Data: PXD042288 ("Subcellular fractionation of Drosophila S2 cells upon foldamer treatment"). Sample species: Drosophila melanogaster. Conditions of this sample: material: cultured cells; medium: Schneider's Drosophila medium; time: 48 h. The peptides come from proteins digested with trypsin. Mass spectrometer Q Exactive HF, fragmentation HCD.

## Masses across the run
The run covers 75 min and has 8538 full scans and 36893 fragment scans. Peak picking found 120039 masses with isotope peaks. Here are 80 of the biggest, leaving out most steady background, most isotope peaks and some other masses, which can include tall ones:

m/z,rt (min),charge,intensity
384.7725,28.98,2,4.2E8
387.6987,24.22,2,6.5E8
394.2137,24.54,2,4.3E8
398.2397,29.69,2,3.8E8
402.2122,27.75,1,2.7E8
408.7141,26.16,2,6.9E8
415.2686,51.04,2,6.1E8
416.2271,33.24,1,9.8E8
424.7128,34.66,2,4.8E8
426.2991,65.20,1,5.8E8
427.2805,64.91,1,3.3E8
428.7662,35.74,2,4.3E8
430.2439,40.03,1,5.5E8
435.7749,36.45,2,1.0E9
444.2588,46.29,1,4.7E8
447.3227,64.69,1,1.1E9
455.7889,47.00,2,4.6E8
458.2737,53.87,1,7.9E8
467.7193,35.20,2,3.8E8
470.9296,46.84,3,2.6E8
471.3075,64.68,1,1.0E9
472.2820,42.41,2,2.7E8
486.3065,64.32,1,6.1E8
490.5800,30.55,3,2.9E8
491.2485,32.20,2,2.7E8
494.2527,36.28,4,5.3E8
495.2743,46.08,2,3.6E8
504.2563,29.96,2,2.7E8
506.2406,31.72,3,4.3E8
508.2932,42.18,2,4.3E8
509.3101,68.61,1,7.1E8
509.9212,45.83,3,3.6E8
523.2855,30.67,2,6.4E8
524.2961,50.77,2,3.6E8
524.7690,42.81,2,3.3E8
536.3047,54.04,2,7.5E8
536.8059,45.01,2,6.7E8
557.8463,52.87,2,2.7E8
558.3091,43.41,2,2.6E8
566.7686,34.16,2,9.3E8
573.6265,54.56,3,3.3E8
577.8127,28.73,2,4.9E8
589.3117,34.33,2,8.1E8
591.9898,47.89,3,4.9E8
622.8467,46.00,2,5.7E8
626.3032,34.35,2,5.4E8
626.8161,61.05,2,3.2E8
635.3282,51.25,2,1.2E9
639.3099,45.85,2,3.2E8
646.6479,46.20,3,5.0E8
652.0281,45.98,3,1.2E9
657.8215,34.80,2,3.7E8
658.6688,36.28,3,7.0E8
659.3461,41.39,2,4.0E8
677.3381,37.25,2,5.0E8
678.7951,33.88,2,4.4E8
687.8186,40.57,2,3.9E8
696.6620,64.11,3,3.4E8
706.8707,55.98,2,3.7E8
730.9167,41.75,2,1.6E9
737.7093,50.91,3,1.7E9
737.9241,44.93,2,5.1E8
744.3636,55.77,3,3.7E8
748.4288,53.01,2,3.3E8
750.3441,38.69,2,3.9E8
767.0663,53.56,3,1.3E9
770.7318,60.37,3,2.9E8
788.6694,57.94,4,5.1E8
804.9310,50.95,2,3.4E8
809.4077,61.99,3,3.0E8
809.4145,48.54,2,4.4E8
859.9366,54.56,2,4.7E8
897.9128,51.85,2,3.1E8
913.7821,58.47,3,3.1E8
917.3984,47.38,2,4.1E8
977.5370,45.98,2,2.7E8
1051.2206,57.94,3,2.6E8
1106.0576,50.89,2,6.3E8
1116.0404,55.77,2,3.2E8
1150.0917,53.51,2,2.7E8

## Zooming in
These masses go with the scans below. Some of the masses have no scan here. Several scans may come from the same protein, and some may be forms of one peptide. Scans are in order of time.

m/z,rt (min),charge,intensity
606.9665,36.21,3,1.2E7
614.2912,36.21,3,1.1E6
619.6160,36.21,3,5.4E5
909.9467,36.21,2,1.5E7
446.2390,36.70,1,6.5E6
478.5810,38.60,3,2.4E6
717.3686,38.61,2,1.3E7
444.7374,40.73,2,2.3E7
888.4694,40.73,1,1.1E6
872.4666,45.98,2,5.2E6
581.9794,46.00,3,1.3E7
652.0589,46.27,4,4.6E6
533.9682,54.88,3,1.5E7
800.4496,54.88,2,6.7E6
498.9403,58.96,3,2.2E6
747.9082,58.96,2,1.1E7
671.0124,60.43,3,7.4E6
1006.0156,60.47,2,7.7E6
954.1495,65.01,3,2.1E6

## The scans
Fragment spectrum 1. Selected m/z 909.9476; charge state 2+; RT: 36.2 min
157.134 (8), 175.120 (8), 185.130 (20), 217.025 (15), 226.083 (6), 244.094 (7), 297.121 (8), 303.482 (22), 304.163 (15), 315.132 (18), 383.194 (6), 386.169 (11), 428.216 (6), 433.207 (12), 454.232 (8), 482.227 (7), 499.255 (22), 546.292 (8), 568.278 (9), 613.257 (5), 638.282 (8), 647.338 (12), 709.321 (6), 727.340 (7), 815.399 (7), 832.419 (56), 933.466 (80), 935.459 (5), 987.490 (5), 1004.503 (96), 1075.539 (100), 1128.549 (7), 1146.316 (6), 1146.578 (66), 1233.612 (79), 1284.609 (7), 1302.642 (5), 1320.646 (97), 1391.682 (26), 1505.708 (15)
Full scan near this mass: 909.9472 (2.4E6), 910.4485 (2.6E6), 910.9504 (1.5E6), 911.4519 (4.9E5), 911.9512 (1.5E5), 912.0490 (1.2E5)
Peak identities: y1 +R = 175.120, y2 +E = 304.163, y3 +E = 433.207, y4 +L = 546.292, y5 +T = 647.338, y7 +GQ = 832.419, y8 +T = 933.466, y9 +A = 1004.503, y10 +A = 1075.539, y11 +A = 1146.578, y12 +S = 1233.612, y13 +S = 1320.646, y14 +A = 1391.682, b2 +LA = 185.130, b4 +EN = 428.216, b5 +A = 499.255, b9 = 815.399, b11 +AT = 987.490, y13-H2O = 1302.642, b5-NH3 = 482.227, b6-H2O = 568.278, a2 = 157.134, int. EN-H2O = 226.083, int. EN = 244.094, int. AEN-H2O = 297.121, int. AEN = 315.132, int. AENA = 386.169
Best match: LAENASSAAATGQTLEER, 0.99
Source protein: LD40224p (Grx3, Q9VJZ6)

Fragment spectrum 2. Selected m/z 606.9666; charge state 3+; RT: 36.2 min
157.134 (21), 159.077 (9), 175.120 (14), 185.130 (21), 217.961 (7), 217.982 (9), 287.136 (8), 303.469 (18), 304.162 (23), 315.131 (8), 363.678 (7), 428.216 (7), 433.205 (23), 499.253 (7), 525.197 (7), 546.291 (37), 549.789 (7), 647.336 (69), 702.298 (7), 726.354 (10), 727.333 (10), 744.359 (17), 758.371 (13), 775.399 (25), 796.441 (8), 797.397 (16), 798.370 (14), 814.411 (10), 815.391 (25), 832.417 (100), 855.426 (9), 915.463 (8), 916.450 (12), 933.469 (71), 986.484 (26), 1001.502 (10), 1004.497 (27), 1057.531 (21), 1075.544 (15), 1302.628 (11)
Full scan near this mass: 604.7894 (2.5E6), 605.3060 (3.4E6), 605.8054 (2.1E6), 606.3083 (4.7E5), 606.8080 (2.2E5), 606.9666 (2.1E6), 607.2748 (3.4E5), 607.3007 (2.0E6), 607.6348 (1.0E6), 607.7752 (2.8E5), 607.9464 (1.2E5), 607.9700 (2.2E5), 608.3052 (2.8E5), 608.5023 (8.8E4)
Same neutral mass as scan 1, at another charge and at about the same time. Shared peaks include that scan's y2, y3, y4, y5, y7, y8, y9 and y10.
Peak identities: y1 +R = 175.120, y2 +E = 304.162, y3 +E = 433.205, y4 +L = 546.291, y5 +T = 647.336, y6 +Q = 775.399, y7 +G = 832.417, y8 +T = 933.469, y9 +A = 1004.497, y10 +A = 1075.544, b2 +LA = 185.130, b4 +EN = 428.216, b5 +A = 499.253, b8 +SSA = 744.359, b9 +A = 815.391, y2-NH3 = 287.136, y6-NH3 = 758.371, y7-H2O = 814.411, y8-H2O = 915.463, y8-NH3 = 916.450, y9-H2O = 986.484, y10-H2O = 1057.531, y13-H2O = 1302.628, b8-H2O = 726.354, b8-NH3 = 727.333, b9-NH3 = 798.370, a2 = 157.134, int. AS = 159.077, int. AEN = 315.131
Best match: LAENASSAAATGQTLEER, 0.99
Source protein: LD40224p (Grx3, Q9VJZ6)

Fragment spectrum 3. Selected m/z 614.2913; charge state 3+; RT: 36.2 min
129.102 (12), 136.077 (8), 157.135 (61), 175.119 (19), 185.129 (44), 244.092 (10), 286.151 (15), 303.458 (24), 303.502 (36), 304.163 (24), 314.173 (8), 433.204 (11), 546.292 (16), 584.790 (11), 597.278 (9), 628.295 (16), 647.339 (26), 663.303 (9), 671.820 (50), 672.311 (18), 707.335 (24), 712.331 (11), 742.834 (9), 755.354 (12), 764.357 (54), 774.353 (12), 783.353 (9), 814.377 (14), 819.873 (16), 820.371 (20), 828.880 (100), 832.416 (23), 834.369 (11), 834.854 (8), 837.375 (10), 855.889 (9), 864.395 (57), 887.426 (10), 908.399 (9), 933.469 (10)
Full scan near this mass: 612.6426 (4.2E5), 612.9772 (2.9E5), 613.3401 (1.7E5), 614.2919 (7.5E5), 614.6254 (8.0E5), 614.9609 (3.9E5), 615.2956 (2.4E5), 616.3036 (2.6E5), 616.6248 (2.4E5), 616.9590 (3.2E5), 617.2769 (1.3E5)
Peak identities: none
Best match: not identified

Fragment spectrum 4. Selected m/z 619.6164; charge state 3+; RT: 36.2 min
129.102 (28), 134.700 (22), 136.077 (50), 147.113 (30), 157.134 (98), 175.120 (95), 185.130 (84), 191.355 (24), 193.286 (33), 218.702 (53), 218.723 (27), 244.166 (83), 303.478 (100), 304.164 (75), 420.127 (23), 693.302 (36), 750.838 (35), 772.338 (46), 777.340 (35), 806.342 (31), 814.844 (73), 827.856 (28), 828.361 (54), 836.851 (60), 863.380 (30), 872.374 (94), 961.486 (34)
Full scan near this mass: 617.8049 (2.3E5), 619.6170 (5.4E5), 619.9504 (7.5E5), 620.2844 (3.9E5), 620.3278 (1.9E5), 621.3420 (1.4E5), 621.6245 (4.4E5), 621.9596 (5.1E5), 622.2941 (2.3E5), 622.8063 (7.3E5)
Peak identities: y1 +R = 175.120, y2 +E = 304.164, y15 2+ = 772.338, y16 2+ +E = 836.851, y17 2+ +A = 872.374, b2 +LA = 185.130, y16-H2O 2+ = 827.856, y16-NH3 2+ = 828.361, y17-H2O 2+ = 863.380, a2 = 157.134
Best match: LAENASSAAATGQTLEER with a calcium ion in place of two protons (+37.947 Da); the site is not settled, 0.30
Source protein: LD40224p (Grx3, Q9VJZ6), if the peptide is right

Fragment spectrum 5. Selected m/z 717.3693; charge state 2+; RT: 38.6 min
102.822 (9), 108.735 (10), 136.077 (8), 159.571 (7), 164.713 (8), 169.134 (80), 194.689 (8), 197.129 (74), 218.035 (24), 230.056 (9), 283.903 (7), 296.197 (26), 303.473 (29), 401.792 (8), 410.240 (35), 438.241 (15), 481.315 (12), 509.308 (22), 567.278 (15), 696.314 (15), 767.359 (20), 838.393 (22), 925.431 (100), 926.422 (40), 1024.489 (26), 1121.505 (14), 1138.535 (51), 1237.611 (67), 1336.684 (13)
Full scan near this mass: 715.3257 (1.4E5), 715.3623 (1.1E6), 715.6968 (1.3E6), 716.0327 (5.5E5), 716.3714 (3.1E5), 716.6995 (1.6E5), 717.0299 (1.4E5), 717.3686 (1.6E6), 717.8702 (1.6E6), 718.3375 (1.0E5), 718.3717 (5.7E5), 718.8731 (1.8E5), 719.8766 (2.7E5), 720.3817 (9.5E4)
Peak identities: y3 +YQK = 438.241, y4 +E = 567.278, y5 +E = 696.314, y6 +A = 767.359, y7 +A = 838.393, y8 +S = 925.431, y9 +V = 1024.489, y10 +N = 1138.535, y11 +V = 1237.611, y12 +V = 1336.684, b2 +PV = 197.129, b3 +V = 296.197, b4 +N = 410.240, b5 +V = 509.308, y10-NH3 = 1121.505, a2 = 169.134, a5 = 481.315, Y immonium = 136.077
Best match: PVVNVSAAEEYQK, 0.99
Source protein: LD40224p (Grx3, Q9VJZ6)

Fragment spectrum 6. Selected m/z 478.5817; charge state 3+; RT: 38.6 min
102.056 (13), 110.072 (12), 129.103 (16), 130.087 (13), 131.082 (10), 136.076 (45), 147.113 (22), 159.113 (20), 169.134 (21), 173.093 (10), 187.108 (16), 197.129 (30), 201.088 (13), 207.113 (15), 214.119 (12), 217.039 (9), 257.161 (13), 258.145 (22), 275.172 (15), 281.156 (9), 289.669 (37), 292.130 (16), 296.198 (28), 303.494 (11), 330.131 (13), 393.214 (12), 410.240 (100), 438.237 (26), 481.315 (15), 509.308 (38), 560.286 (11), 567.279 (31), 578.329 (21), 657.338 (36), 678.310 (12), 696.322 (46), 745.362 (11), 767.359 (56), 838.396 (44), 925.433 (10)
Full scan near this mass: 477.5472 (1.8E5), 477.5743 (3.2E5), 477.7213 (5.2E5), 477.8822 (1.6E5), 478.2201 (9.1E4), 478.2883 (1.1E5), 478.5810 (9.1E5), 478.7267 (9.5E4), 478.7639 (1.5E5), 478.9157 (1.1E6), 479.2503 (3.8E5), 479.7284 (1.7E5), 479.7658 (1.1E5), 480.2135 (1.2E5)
The same neutral mass as scan 5, at another charge and at about the same time. Shared peaks include that scan's b4, b5, y3, y4, y5, y6, y7 and y8.
Peak identities: y1 +K = 147.113, y2 +Q = 275.172, y3 +Y = 438.237, y4 +E = 567.279, y5 +E = 696.322, y6 +A = 767.359, y7 +A = 838.396, y8 +S = 925.433, b2 +PV = 197.129, b3 +V = 296.198, b4 +N = 410.240, b5 +V = 509.308, y1-H2O = 129.103, y1-NH3 = 130.087, y2-H2O = 257.161, y2-NH3 = 258.145, y5-H2O = 678.310, b4-NH3 = 393.214, b6-H2O = 578.329, a2 = 169.134, a5 = 481.315, int. VS-CO = 159.113, int. AE-CO = 173.093, int. VS = 187.108, int. AE = 201.088, int. VN = 214.119, int. YQ = 292.130, int. AEE = 330.131, E immonium = 102.056, Y immonium = 136.076
Best match: PVVNVSAAEEYQK, 0.99
Source protein: LD40224p (Grx3, Q9VJZ6)

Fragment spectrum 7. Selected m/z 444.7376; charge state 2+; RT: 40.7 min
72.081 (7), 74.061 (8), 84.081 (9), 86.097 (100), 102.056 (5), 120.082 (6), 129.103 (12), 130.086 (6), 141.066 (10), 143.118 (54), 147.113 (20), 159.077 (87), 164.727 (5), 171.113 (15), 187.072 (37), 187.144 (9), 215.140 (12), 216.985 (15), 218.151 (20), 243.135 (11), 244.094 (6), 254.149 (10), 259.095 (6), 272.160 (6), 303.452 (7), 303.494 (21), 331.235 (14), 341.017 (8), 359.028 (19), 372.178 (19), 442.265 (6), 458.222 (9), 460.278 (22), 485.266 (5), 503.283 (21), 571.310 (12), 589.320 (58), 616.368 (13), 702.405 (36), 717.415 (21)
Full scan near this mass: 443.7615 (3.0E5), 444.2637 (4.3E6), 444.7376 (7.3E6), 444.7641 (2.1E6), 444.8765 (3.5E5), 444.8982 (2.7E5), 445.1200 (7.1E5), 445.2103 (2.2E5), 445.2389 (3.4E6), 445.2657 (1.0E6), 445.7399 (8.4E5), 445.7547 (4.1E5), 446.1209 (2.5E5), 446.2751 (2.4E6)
Peak identities: y1 +K = 147.113, y2 +A = 218.151, y3 +L = 331.235, y4 +E = 460.278, y5 +E = 589.320, y6 +L = 702.405, b2 +DA = 187.072, y1-H2O = 129.103, y1-NH3 = 130.086, y4-H2O = 442.265, y5-H2O = 571.310, a2 = 159.077, a3 = 272.160, int. LE-CO = 215.140, int. LE = 243.135, int. EE = 259.095, int. LEE = 372.178, K-NH3 immonium = 84.081, L/I immonium = 86.097, E immonium = 102.056
Best match: DALEELAK, 0.99
Source protein: LD40224p (Grx3, Q9VJZ6)

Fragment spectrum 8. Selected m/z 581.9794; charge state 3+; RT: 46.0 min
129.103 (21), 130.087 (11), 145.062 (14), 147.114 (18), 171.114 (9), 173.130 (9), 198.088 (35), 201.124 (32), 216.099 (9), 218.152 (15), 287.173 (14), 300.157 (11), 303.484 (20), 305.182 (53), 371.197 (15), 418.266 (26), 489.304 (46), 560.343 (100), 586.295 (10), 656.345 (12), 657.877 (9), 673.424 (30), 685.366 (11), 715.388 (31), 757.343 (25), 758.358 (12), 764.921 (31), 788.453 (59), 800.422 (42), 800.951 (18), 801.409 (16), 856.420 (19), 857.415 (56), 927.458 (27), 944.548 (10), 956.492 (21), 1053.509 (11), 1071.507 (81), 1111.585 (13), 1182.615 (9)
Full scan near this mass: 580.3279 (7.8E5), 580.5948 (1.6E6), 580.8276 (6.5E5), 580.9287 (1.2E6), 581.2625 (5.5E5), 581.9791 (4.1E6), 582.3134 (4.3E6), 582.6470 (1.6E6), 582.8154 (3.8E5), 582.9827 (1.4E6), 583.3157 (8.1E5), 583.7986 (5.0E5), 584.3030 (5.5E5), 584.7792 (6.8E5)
Peak identities: y1 +K = 147.114, y2 +A = 218.152, y3 +S = 305.182, y4 +I = 418.266, y5 +A = 489.304, y6 +A = 560.343, y7 +I = 673.424, y8 +D = 788.453, y10 +GV = 944.548, y13 2+ +RVD = 657.877, y14 2+ +D = 715.388, y15 2+ +V = 764.921, b2 +GS = 145.062, b3 +A = 216.099, b6 +VDR = 586.295, b7 +V = 685.366, b9 +DG = 857.415, b10 +V = 956.492, b11 +D = 1071.507, y1-H2O = 129.103, y1-NH3 = 130.087, y2-NH3 = 201.124, y3-H2O = 287.173, b3-H2O = 198.088, b11-H2O = 1053.509, int. AV = 171.114, int. DIA = 300.157, int. VDGV = 371.197
Best match: GSAVDRVDGVDIAAISAK, 0.99
Source protein: LD40224p (Grx3, Q9VJZ6)

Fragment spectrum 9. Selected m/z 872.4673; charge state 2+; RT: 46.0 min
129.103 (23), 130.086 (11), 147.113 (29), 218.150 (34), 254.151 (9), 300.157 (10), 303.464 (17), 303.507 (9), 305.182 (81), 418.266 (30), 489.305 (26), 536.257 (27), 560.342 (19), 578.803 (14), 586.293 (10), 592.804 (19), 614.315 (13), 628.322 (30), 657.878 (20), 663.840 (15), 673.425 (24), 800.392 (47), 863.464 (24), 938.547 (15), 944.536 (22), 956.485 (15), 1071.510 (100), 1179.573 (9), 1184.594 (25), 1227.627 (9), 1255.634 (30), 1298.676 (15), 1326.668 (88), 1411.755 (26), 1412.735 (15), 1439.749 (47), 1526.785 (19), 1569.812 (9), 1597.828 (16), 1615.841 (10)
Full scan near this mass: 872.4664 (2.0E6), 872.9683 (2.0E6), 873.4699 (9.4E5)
The same neutral mass as scan 8, in a different charge state and at about the same time. The peaks in common include scan 8's y2, y3, y4, y5, y6, y7, y10 and y13 2+.
Peak identities: y1 +K = 147.113, y2 +A = 218.150, y3 +S = 305.182, y4 +I = 418.266, y5 +A = 489.305, y6 +A = 560.342, y7 +I = 673.425, y10 +GVD = 944.536, y13 2+ +RVD = 657.878, b6 = 586.293, b8 +VD = 800.392, b10 +GV = 956.485, b11 +D = 1071.510, b11 2+ = 536.257, b12 +I = 1184.594, b12 2+ = 592.804, b13 +A = 1255.634, b13 2+ = 628.322, b14 +A = 1326.668, b14 2+ = 663.840, b15 +I = 1439.749, b16 +S = 1526.785, b17 +A = 1597.828, y1-H2O = 129.103, y1-NH3 = 130.086, y14-H2O = 1411.755, y14-NH3 = 1412.735, a14 = 1298.676, parent-H2O 2+ = 863.464, int. DIA = 300.157
Best match: GSAVDRVDGVDIAAISAK, 0.99
Source protein: LD40224p (Grx3, Q9VJZ6)

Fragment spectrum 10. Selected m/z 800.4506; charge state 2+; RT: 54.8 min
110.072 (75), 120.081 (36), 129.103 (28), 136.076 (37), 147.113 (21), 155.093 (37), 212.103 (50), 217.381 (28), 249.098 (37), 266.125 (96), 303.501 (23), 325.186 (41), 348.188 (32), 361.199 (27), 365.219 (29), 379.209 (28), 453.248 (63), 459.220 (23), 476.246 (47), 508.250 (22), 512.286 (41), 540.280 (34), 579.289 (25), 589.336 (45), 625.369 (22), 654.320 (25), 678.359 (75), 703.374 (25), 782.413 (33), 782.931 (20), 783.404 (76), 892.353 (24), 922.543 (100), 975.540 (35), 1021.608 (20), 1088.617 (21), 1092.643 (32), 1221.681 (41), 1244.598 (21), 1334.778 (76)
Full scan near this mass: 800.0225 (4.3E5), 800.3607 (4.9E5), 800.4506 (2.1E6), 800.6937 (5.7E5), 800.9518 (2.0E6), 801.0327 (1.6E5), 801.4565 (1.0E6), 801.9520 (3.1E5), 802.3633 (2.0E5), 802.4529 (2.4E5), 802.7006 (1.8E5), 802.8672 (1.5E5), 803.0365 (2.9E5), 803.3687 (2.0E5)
Peak identities: y1 +K = 147.113, y3 +FA = 365.219, y4 +F = 512.286, y5 +I = 625.369, y8 +PTV = 922.543, y9 +V = 1021.608, y10 +A = 1092.643, y11 +E = 1221.681, y12 +I = 1334.778, b2 +HQ = 266.125, b3 +I = 379.209, b4 +E = 508.250, b5 +A = 579.289, b6 +V = 678.359, b9 +PTV = 975.540, b10 +I = 1088.617, y1-H2O = 129.103, y3-NH3 = 348.188, b2-NH3 = 249.098, b3-H2O = 361.199, H immonium = 110.072, F immonium = 120.081
Best match: HQIEAVPTVIFFAK, 0.99
Source protein: LD40224p (Grx3, Q9VJZ6)

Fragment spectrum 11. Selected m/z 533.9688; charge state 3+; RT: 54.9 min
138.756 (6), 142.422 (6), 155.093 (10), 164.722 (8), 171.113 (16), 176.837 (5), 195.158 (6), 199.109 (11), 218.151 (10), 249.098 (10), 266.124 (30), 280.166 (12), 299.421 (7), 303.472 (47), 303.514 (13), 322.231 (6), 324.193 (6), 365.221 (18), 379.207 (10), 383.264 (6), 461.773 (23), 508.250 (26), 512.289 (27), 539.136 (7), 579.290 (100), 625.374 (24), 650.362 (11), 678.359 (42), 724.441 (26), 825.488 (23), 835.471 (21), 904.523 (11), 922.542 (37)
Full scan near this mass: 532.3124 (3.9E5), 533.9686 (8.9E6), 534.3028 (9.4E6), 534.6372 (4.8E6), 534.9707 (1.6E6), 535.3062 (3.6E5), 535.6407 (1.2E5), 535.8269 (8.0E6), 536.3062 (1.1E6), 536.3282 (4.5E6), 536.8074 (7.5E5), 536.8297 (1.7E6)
Same neutral mass as scan 10, at another charge and at about the same time. Recurring here: that scan's b3, b4, b5, b6, y3, y4, y5 and y8.
Peak identities: y2 +AK = 218.151, y3 +F = 365.221, y4 +F = 512.289, y5 +I = 625.374, y6 +V = 724.441, y7 +T = 825.488, y8 +P = 922.542, y8 2+ = 461.773, b2 +HQ = 266.124, b3 +I = 379.207, b4 +E = 508.250, b5 +A = 579.290, b6 +V = 678.359, y8-H2O = 904.523, b2-NH3 = 249.098, a6 = 650.362, int. AV = 171.113, int. PT = 199.109
Best match: HQIEAVPTVIFFAK, 0.99
Source protein: LD40224p (Grx3, Q9VJZ6)

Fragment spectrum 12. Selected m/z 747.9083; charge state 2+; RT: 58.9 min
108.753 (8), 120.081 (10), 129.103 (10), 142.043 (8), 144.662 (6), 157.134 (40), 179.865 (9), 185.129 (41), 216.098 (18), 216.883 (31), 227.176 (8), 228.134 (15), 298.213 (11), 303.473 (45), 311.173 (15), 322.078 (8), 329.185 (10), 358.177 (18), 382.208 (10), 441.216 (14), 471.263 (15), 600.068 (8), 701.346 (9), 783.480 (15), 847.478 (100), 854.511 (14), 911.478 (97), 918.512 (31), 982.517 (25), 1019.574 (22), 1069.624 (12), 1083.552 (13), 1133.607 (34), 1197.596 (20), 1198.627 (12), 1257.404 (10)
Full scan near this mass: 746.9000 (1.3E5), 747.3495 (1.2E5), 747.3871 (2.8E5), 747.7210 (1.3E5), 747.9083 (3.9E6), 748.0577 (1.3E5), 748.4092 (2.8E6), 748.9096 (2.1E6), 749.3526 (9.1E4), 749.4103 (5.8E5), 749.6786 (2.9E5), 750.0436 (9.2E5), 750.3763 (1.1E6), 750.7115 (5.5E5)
Peak identities: y3 +FM[+15.9949]K = 441.216, y5 +M[+15.9949]I = 701.346, y7 +PL = 911.478, y8 +A = 982.517, y9 +T = 1083.552, y10 +N = 1197.596, b2 +AL = 185.129, b3 +I = 298.213, y1-H2O = 129.103, y7-CH4SO = 847.478, y8-CH4SO = 918.512, y10-CH4SO = 1133.607, a2 = 157.134, int. INT-H2O = 311.173, int. INT = 329.185, int. PLM[+15.9949]I = 471.263, F immonium = 120.081
Best match: ALINTAPLM[+15.9949]IFM[+15.9949]K, 0.99
Source protein: LD40224p (Grx3, Q9VJZ6)

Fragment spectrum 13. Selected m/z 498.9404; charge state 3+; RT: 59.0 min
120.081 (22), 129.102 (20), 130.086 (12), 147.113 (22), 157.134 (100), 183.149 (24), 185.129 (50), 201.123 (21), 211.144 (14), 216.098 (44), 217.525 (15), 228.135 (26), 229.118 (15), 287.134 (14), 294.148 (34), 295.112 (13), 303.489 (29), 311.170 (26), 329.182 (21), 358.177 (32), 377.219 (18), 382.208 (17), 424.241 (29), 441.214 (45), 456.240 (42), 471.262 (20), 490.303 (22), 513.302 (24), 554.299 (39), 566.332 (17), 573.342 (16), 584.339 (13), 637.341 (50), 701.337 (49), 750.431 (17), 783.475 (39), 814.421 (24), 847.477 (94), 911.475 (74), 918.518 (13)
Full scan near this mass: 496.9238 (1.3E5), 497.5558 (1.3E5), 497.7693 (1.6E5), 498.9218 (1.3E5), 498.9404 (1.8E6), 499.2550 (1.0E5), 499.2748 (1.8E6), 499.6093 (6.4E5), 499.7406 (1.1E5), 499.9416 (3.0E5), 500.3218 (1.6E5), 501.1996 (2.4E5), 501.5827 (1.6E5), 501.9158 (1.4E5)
The same neutral mass as scan 12, at another charge and at about the same time. Shared peaks include that scan's b2, y3, y5 and y7.
Peak identities: y1 +K = 147.113, y2 +M[+15.9949] = 294.148, y3 +F = 441.214, y4 +I = 554.299, y5 +M[+15.9949] = 701.337, y6 +L = 814.421, y7 +P = 911.475, y7 2+ = 456.240, b2 +AL = 185.129, b5 +INT = 513.302, b6 +A = 584.339, y1-H2O = 129.102, y1-NH3 = 130.086, y3-CH4SO = 377.219, y4-CH4SO = 490.303, y5-CH4SO = 637.341, y7-CH4SO = 847.477, y7-CH4SO 2+ = 424.241, y8-CH4SO = 918.518, b6-H2O = 566.332, a2 = 157.134, int. PL-CO = 183.149, int. PL = 211.144, int. NT = 216.098, int. IN = 228.135, int. NTA = 287.134, int. FM[+15.9949] = 295.112, int. INT-H2O = 311.170, int. INT = 329.182, int. PLM[+15.9949] = 358.177, int. PLM[+15.9949]I = 471.262, F immonium = 120.081
Best match: ALINTAPLM[+15.9949]IFM[+15.9949]K, 0.99
Source protein: LD40224p (Grx3, Q9VJZ6)

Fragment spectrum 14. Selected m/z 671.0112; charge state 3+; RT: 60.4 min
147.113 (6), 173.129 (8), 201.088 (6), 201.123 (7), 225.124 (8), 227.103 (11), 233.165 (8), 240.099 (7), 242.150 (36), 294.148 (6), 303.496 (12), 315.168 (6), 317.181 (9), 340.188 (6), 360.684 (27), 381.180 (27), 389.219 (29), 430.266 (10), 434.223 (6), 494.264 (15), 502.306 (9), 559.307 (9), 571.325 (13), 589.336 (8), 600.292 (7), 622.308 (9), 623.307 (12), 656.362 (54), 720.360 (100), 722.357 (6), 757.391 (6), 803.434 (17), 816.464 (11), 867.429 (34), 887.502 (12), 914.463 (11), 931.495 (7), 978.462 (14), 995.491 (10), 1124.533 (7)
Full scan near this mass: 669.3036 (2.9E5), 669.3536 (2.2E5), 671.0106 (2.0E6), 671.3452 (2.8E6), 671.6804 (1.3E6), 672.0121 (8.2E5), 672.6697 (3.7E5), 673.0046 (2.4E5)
Peak identities: y1 +K = 147.113, y2 +M[+15.9949] = 294.148, y3 +S = 381.180, y4 +I = 494.264, y5 +E = 623.307, y6 +P = 720.360, y6 2+ = 360.684, y7 +F = 867.429, y7 2+ = 434.223, y8 +Q = 995.491, y9 +E = 1124.533, b2 +LQ = 242.150, b3 +F = 389.219, b4 +I = 502.306, b5 +S = 589.336, b7 +LN = 816.464, b8 +A = 887.502, y3-CH4SO = 317.181, y4-CH4SO = 430.266, y5-CH4SO = 559.307, y6-CH4SO = 656.362, y7-CH4SO = 803.434, y8-CH4SO = 931.495, y8-NH3 = 978.462, b2-NH3 = 225.124, b5-H2O = 571.325, int. IS-CO = 173.129, int. AE = 201.088, int. IS = 201.123, int. PE = 227.103, int. SLN = 315.168, int. PEI = 340.188
Best match: LQFISLNAEQFPEISM[+15.9949]K, 0.99
Source protein: LD40224p (Grx3, Q9VJZ6)

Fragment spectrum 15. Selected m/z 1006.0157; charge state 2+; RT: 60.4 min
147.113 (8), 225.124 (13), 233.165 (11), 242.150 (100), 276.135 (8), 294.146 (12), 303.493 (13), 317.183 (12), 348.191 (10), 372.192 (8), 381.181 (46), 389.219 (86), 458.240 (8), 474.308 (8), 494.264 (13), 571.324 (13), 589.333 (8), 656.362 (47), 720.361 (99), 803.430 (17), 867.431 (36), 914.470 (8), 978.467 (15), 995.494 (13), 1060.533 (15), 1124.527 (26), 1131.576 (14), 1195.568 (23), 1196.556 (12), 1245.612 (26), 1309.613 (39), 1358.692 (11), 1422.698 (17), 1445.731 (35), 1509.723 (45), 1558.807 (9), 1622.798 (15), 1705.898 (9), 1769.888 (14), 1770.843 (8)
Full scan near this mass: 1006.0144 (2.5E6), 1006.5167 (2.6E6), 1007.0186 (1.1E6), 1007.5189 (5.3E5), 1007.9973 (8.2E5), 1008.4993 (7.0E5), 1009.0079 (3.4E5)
Same neutral mass as scan 14, at another charge and at about the same time. Shared peaks include scan 14's y1, y2, y3, y4, y6, y7, y8 and y9.
Peak identities: y1 +K = 147.113, y2 +M[+15.9949] = 294.146, y3 +S = 381.181, y4 +I = 494.264, y6 +PE = 720.361, y7 +F = 867.431, y8 +Q = 995.494, y9 +E = 1124.527, y10 +A = 1195.568, y11 +N = 1309.613, y12 +L = 1422.698, y13 +S = 1509.723, y14 +I = 1622.798, y15 +F = 1769.888, b2 +LQ = 242.150, b3 +F = 389.219, b5 +IS = 589.333, y3-CH4SO = 317.183, y6-CH4SO = 656.362, y7-CH4SO = 803.430, y8-NH3 = 978.467, y9-CH4SO = 1060.533, y10-CH4SO = 1131.576, y11-CH4SO = 1245.612, y12-CH4SO = 1358.692, y13-CH4SO = 1445.731, y14-CH4SO = 1558.807, b2-NH3 = 225.124, b3-NH3 = 372.192, b5-H2O = 571.324, int. QF = 276.135, int. FIS = 348.191
Best match: LQFISLNAEQFPEISM[+15.9949]K, 0.99
Source protein: LD40224p (Grx3, Q9VJZ6)

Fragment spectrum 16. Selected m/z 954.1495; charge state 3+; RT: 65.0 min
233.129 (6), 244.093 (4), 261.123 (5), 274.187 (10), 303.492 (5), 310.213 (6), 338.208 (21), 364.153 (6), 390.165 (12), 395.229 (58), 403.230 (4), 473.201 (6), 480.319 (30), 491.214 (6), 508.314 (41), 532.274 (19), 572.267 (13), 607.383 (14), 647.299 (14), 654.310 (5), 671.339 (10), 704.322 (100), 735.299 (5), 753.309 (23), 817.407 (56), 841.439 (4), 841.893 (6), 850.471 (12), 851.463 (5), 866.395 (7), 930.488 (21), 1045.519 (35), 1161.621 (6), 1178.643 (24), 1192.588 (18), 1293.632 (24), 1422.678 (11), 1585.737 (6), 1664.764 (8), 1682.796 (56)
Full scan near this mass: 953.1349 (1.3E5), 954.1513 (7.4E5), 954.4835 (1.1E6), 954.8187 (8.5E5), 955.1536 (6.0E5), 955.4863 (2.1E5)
Peak identities: y2 +VR = 274.187, y3 +E = 403.230, y4 +E = 532.274, y5 +D = 647.299, y6 +G = 704.322, y7 +L = 817.407, y8 +I = 930.488, y9 +D = 1045.519, y10 +F = 1192.588, y11 +T = 1293.632, y12 +E = 1422.678, y13 +Y = 1585.737, y14 +P = 1682.796, y14 2+ = 841.893, b3 +[-17.0265]-QLI = 338.208, b4 +G = 395.229, b5 +I = 508.314, b6 +V = 607.383, b8 +NE = 850.471, b11 +TNL = 1178.643, b11-NH3 = 1161.621, a3 = 310.213, a5 = 480.319, int. PY-CO = 233.129, int. NE = 244.093, int. PY = 261.123, int. TFD = 364.153, int. PYE = 390.165, int. PYET = 491.214, int. PYETFD = 753.309
Best match: [-17.0265]-QLIGIVNETNLPYETFDILGDEEVR, 0.99
Source protein: LD40224p (Grx3, Q9VJZ6)

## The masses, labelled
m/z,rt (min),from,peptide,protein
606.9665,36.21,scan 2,LAENASSAAATGQTLEER,Grx3
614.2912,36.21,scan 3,unknown,-
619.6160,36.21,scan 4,"LAENASSAAATGQTLEER, carrying a calcium ion in place of two protons (+37.947 Da) at an undetermined site (only a guess)","Grx3, if the peptide is right"
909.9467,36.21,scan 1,LAENASSAAATGQTLEER,Grx3
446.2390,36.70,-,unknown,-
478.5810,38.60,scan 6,PVVNVSAAEEYQK,Grx3
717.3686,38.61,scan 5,PVVNVSAAEEYQK,Grx3
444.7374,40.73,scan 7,DALEELAK,Grx3
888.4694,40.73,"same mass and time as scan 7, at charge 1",DALEELAK,Grx3
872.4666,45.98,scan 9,GSAVDRVDGVDIAAISAK,Grx3
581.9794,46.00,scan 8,GSAVDRVDGVDIAAISAK,Grx3
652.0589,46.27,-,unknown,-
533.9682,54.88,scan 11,HQIEAVPTVIFFAK,Grx3
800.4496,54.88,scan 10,HQIEAVPTVIFFAK,Grx3
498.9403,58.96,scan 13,ALINTAPLM[+15.9949]IFM[+15.9949]K,Grx3
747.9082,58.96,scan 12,ALINTAPLM[+15.9949]IFM[+15.9949]K,Grx3
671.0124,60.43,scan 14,LQFISLNAEQFPEISM[+15.9949]K,Grx3
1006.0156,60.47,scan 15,LQFISLNAEQFPEISM[+15.9949]K,Grx3
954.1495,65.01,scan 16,[-17.0265]-QLIGIVNETNLPYETFDILGDEEVR,Grx3

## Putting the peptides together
- Scans 1, 2, 5, 6, 7, 8, 9, 10, 11, 12, 13, 14, 15 and 16: 8 peptides of LD40224p (Grx3, Q9VJZ6). These scans cover residues 2-14, 39-46, 52-100, 104-121, 124-136 and 149-173 of its 216 residues. Scan 4 may belong here too.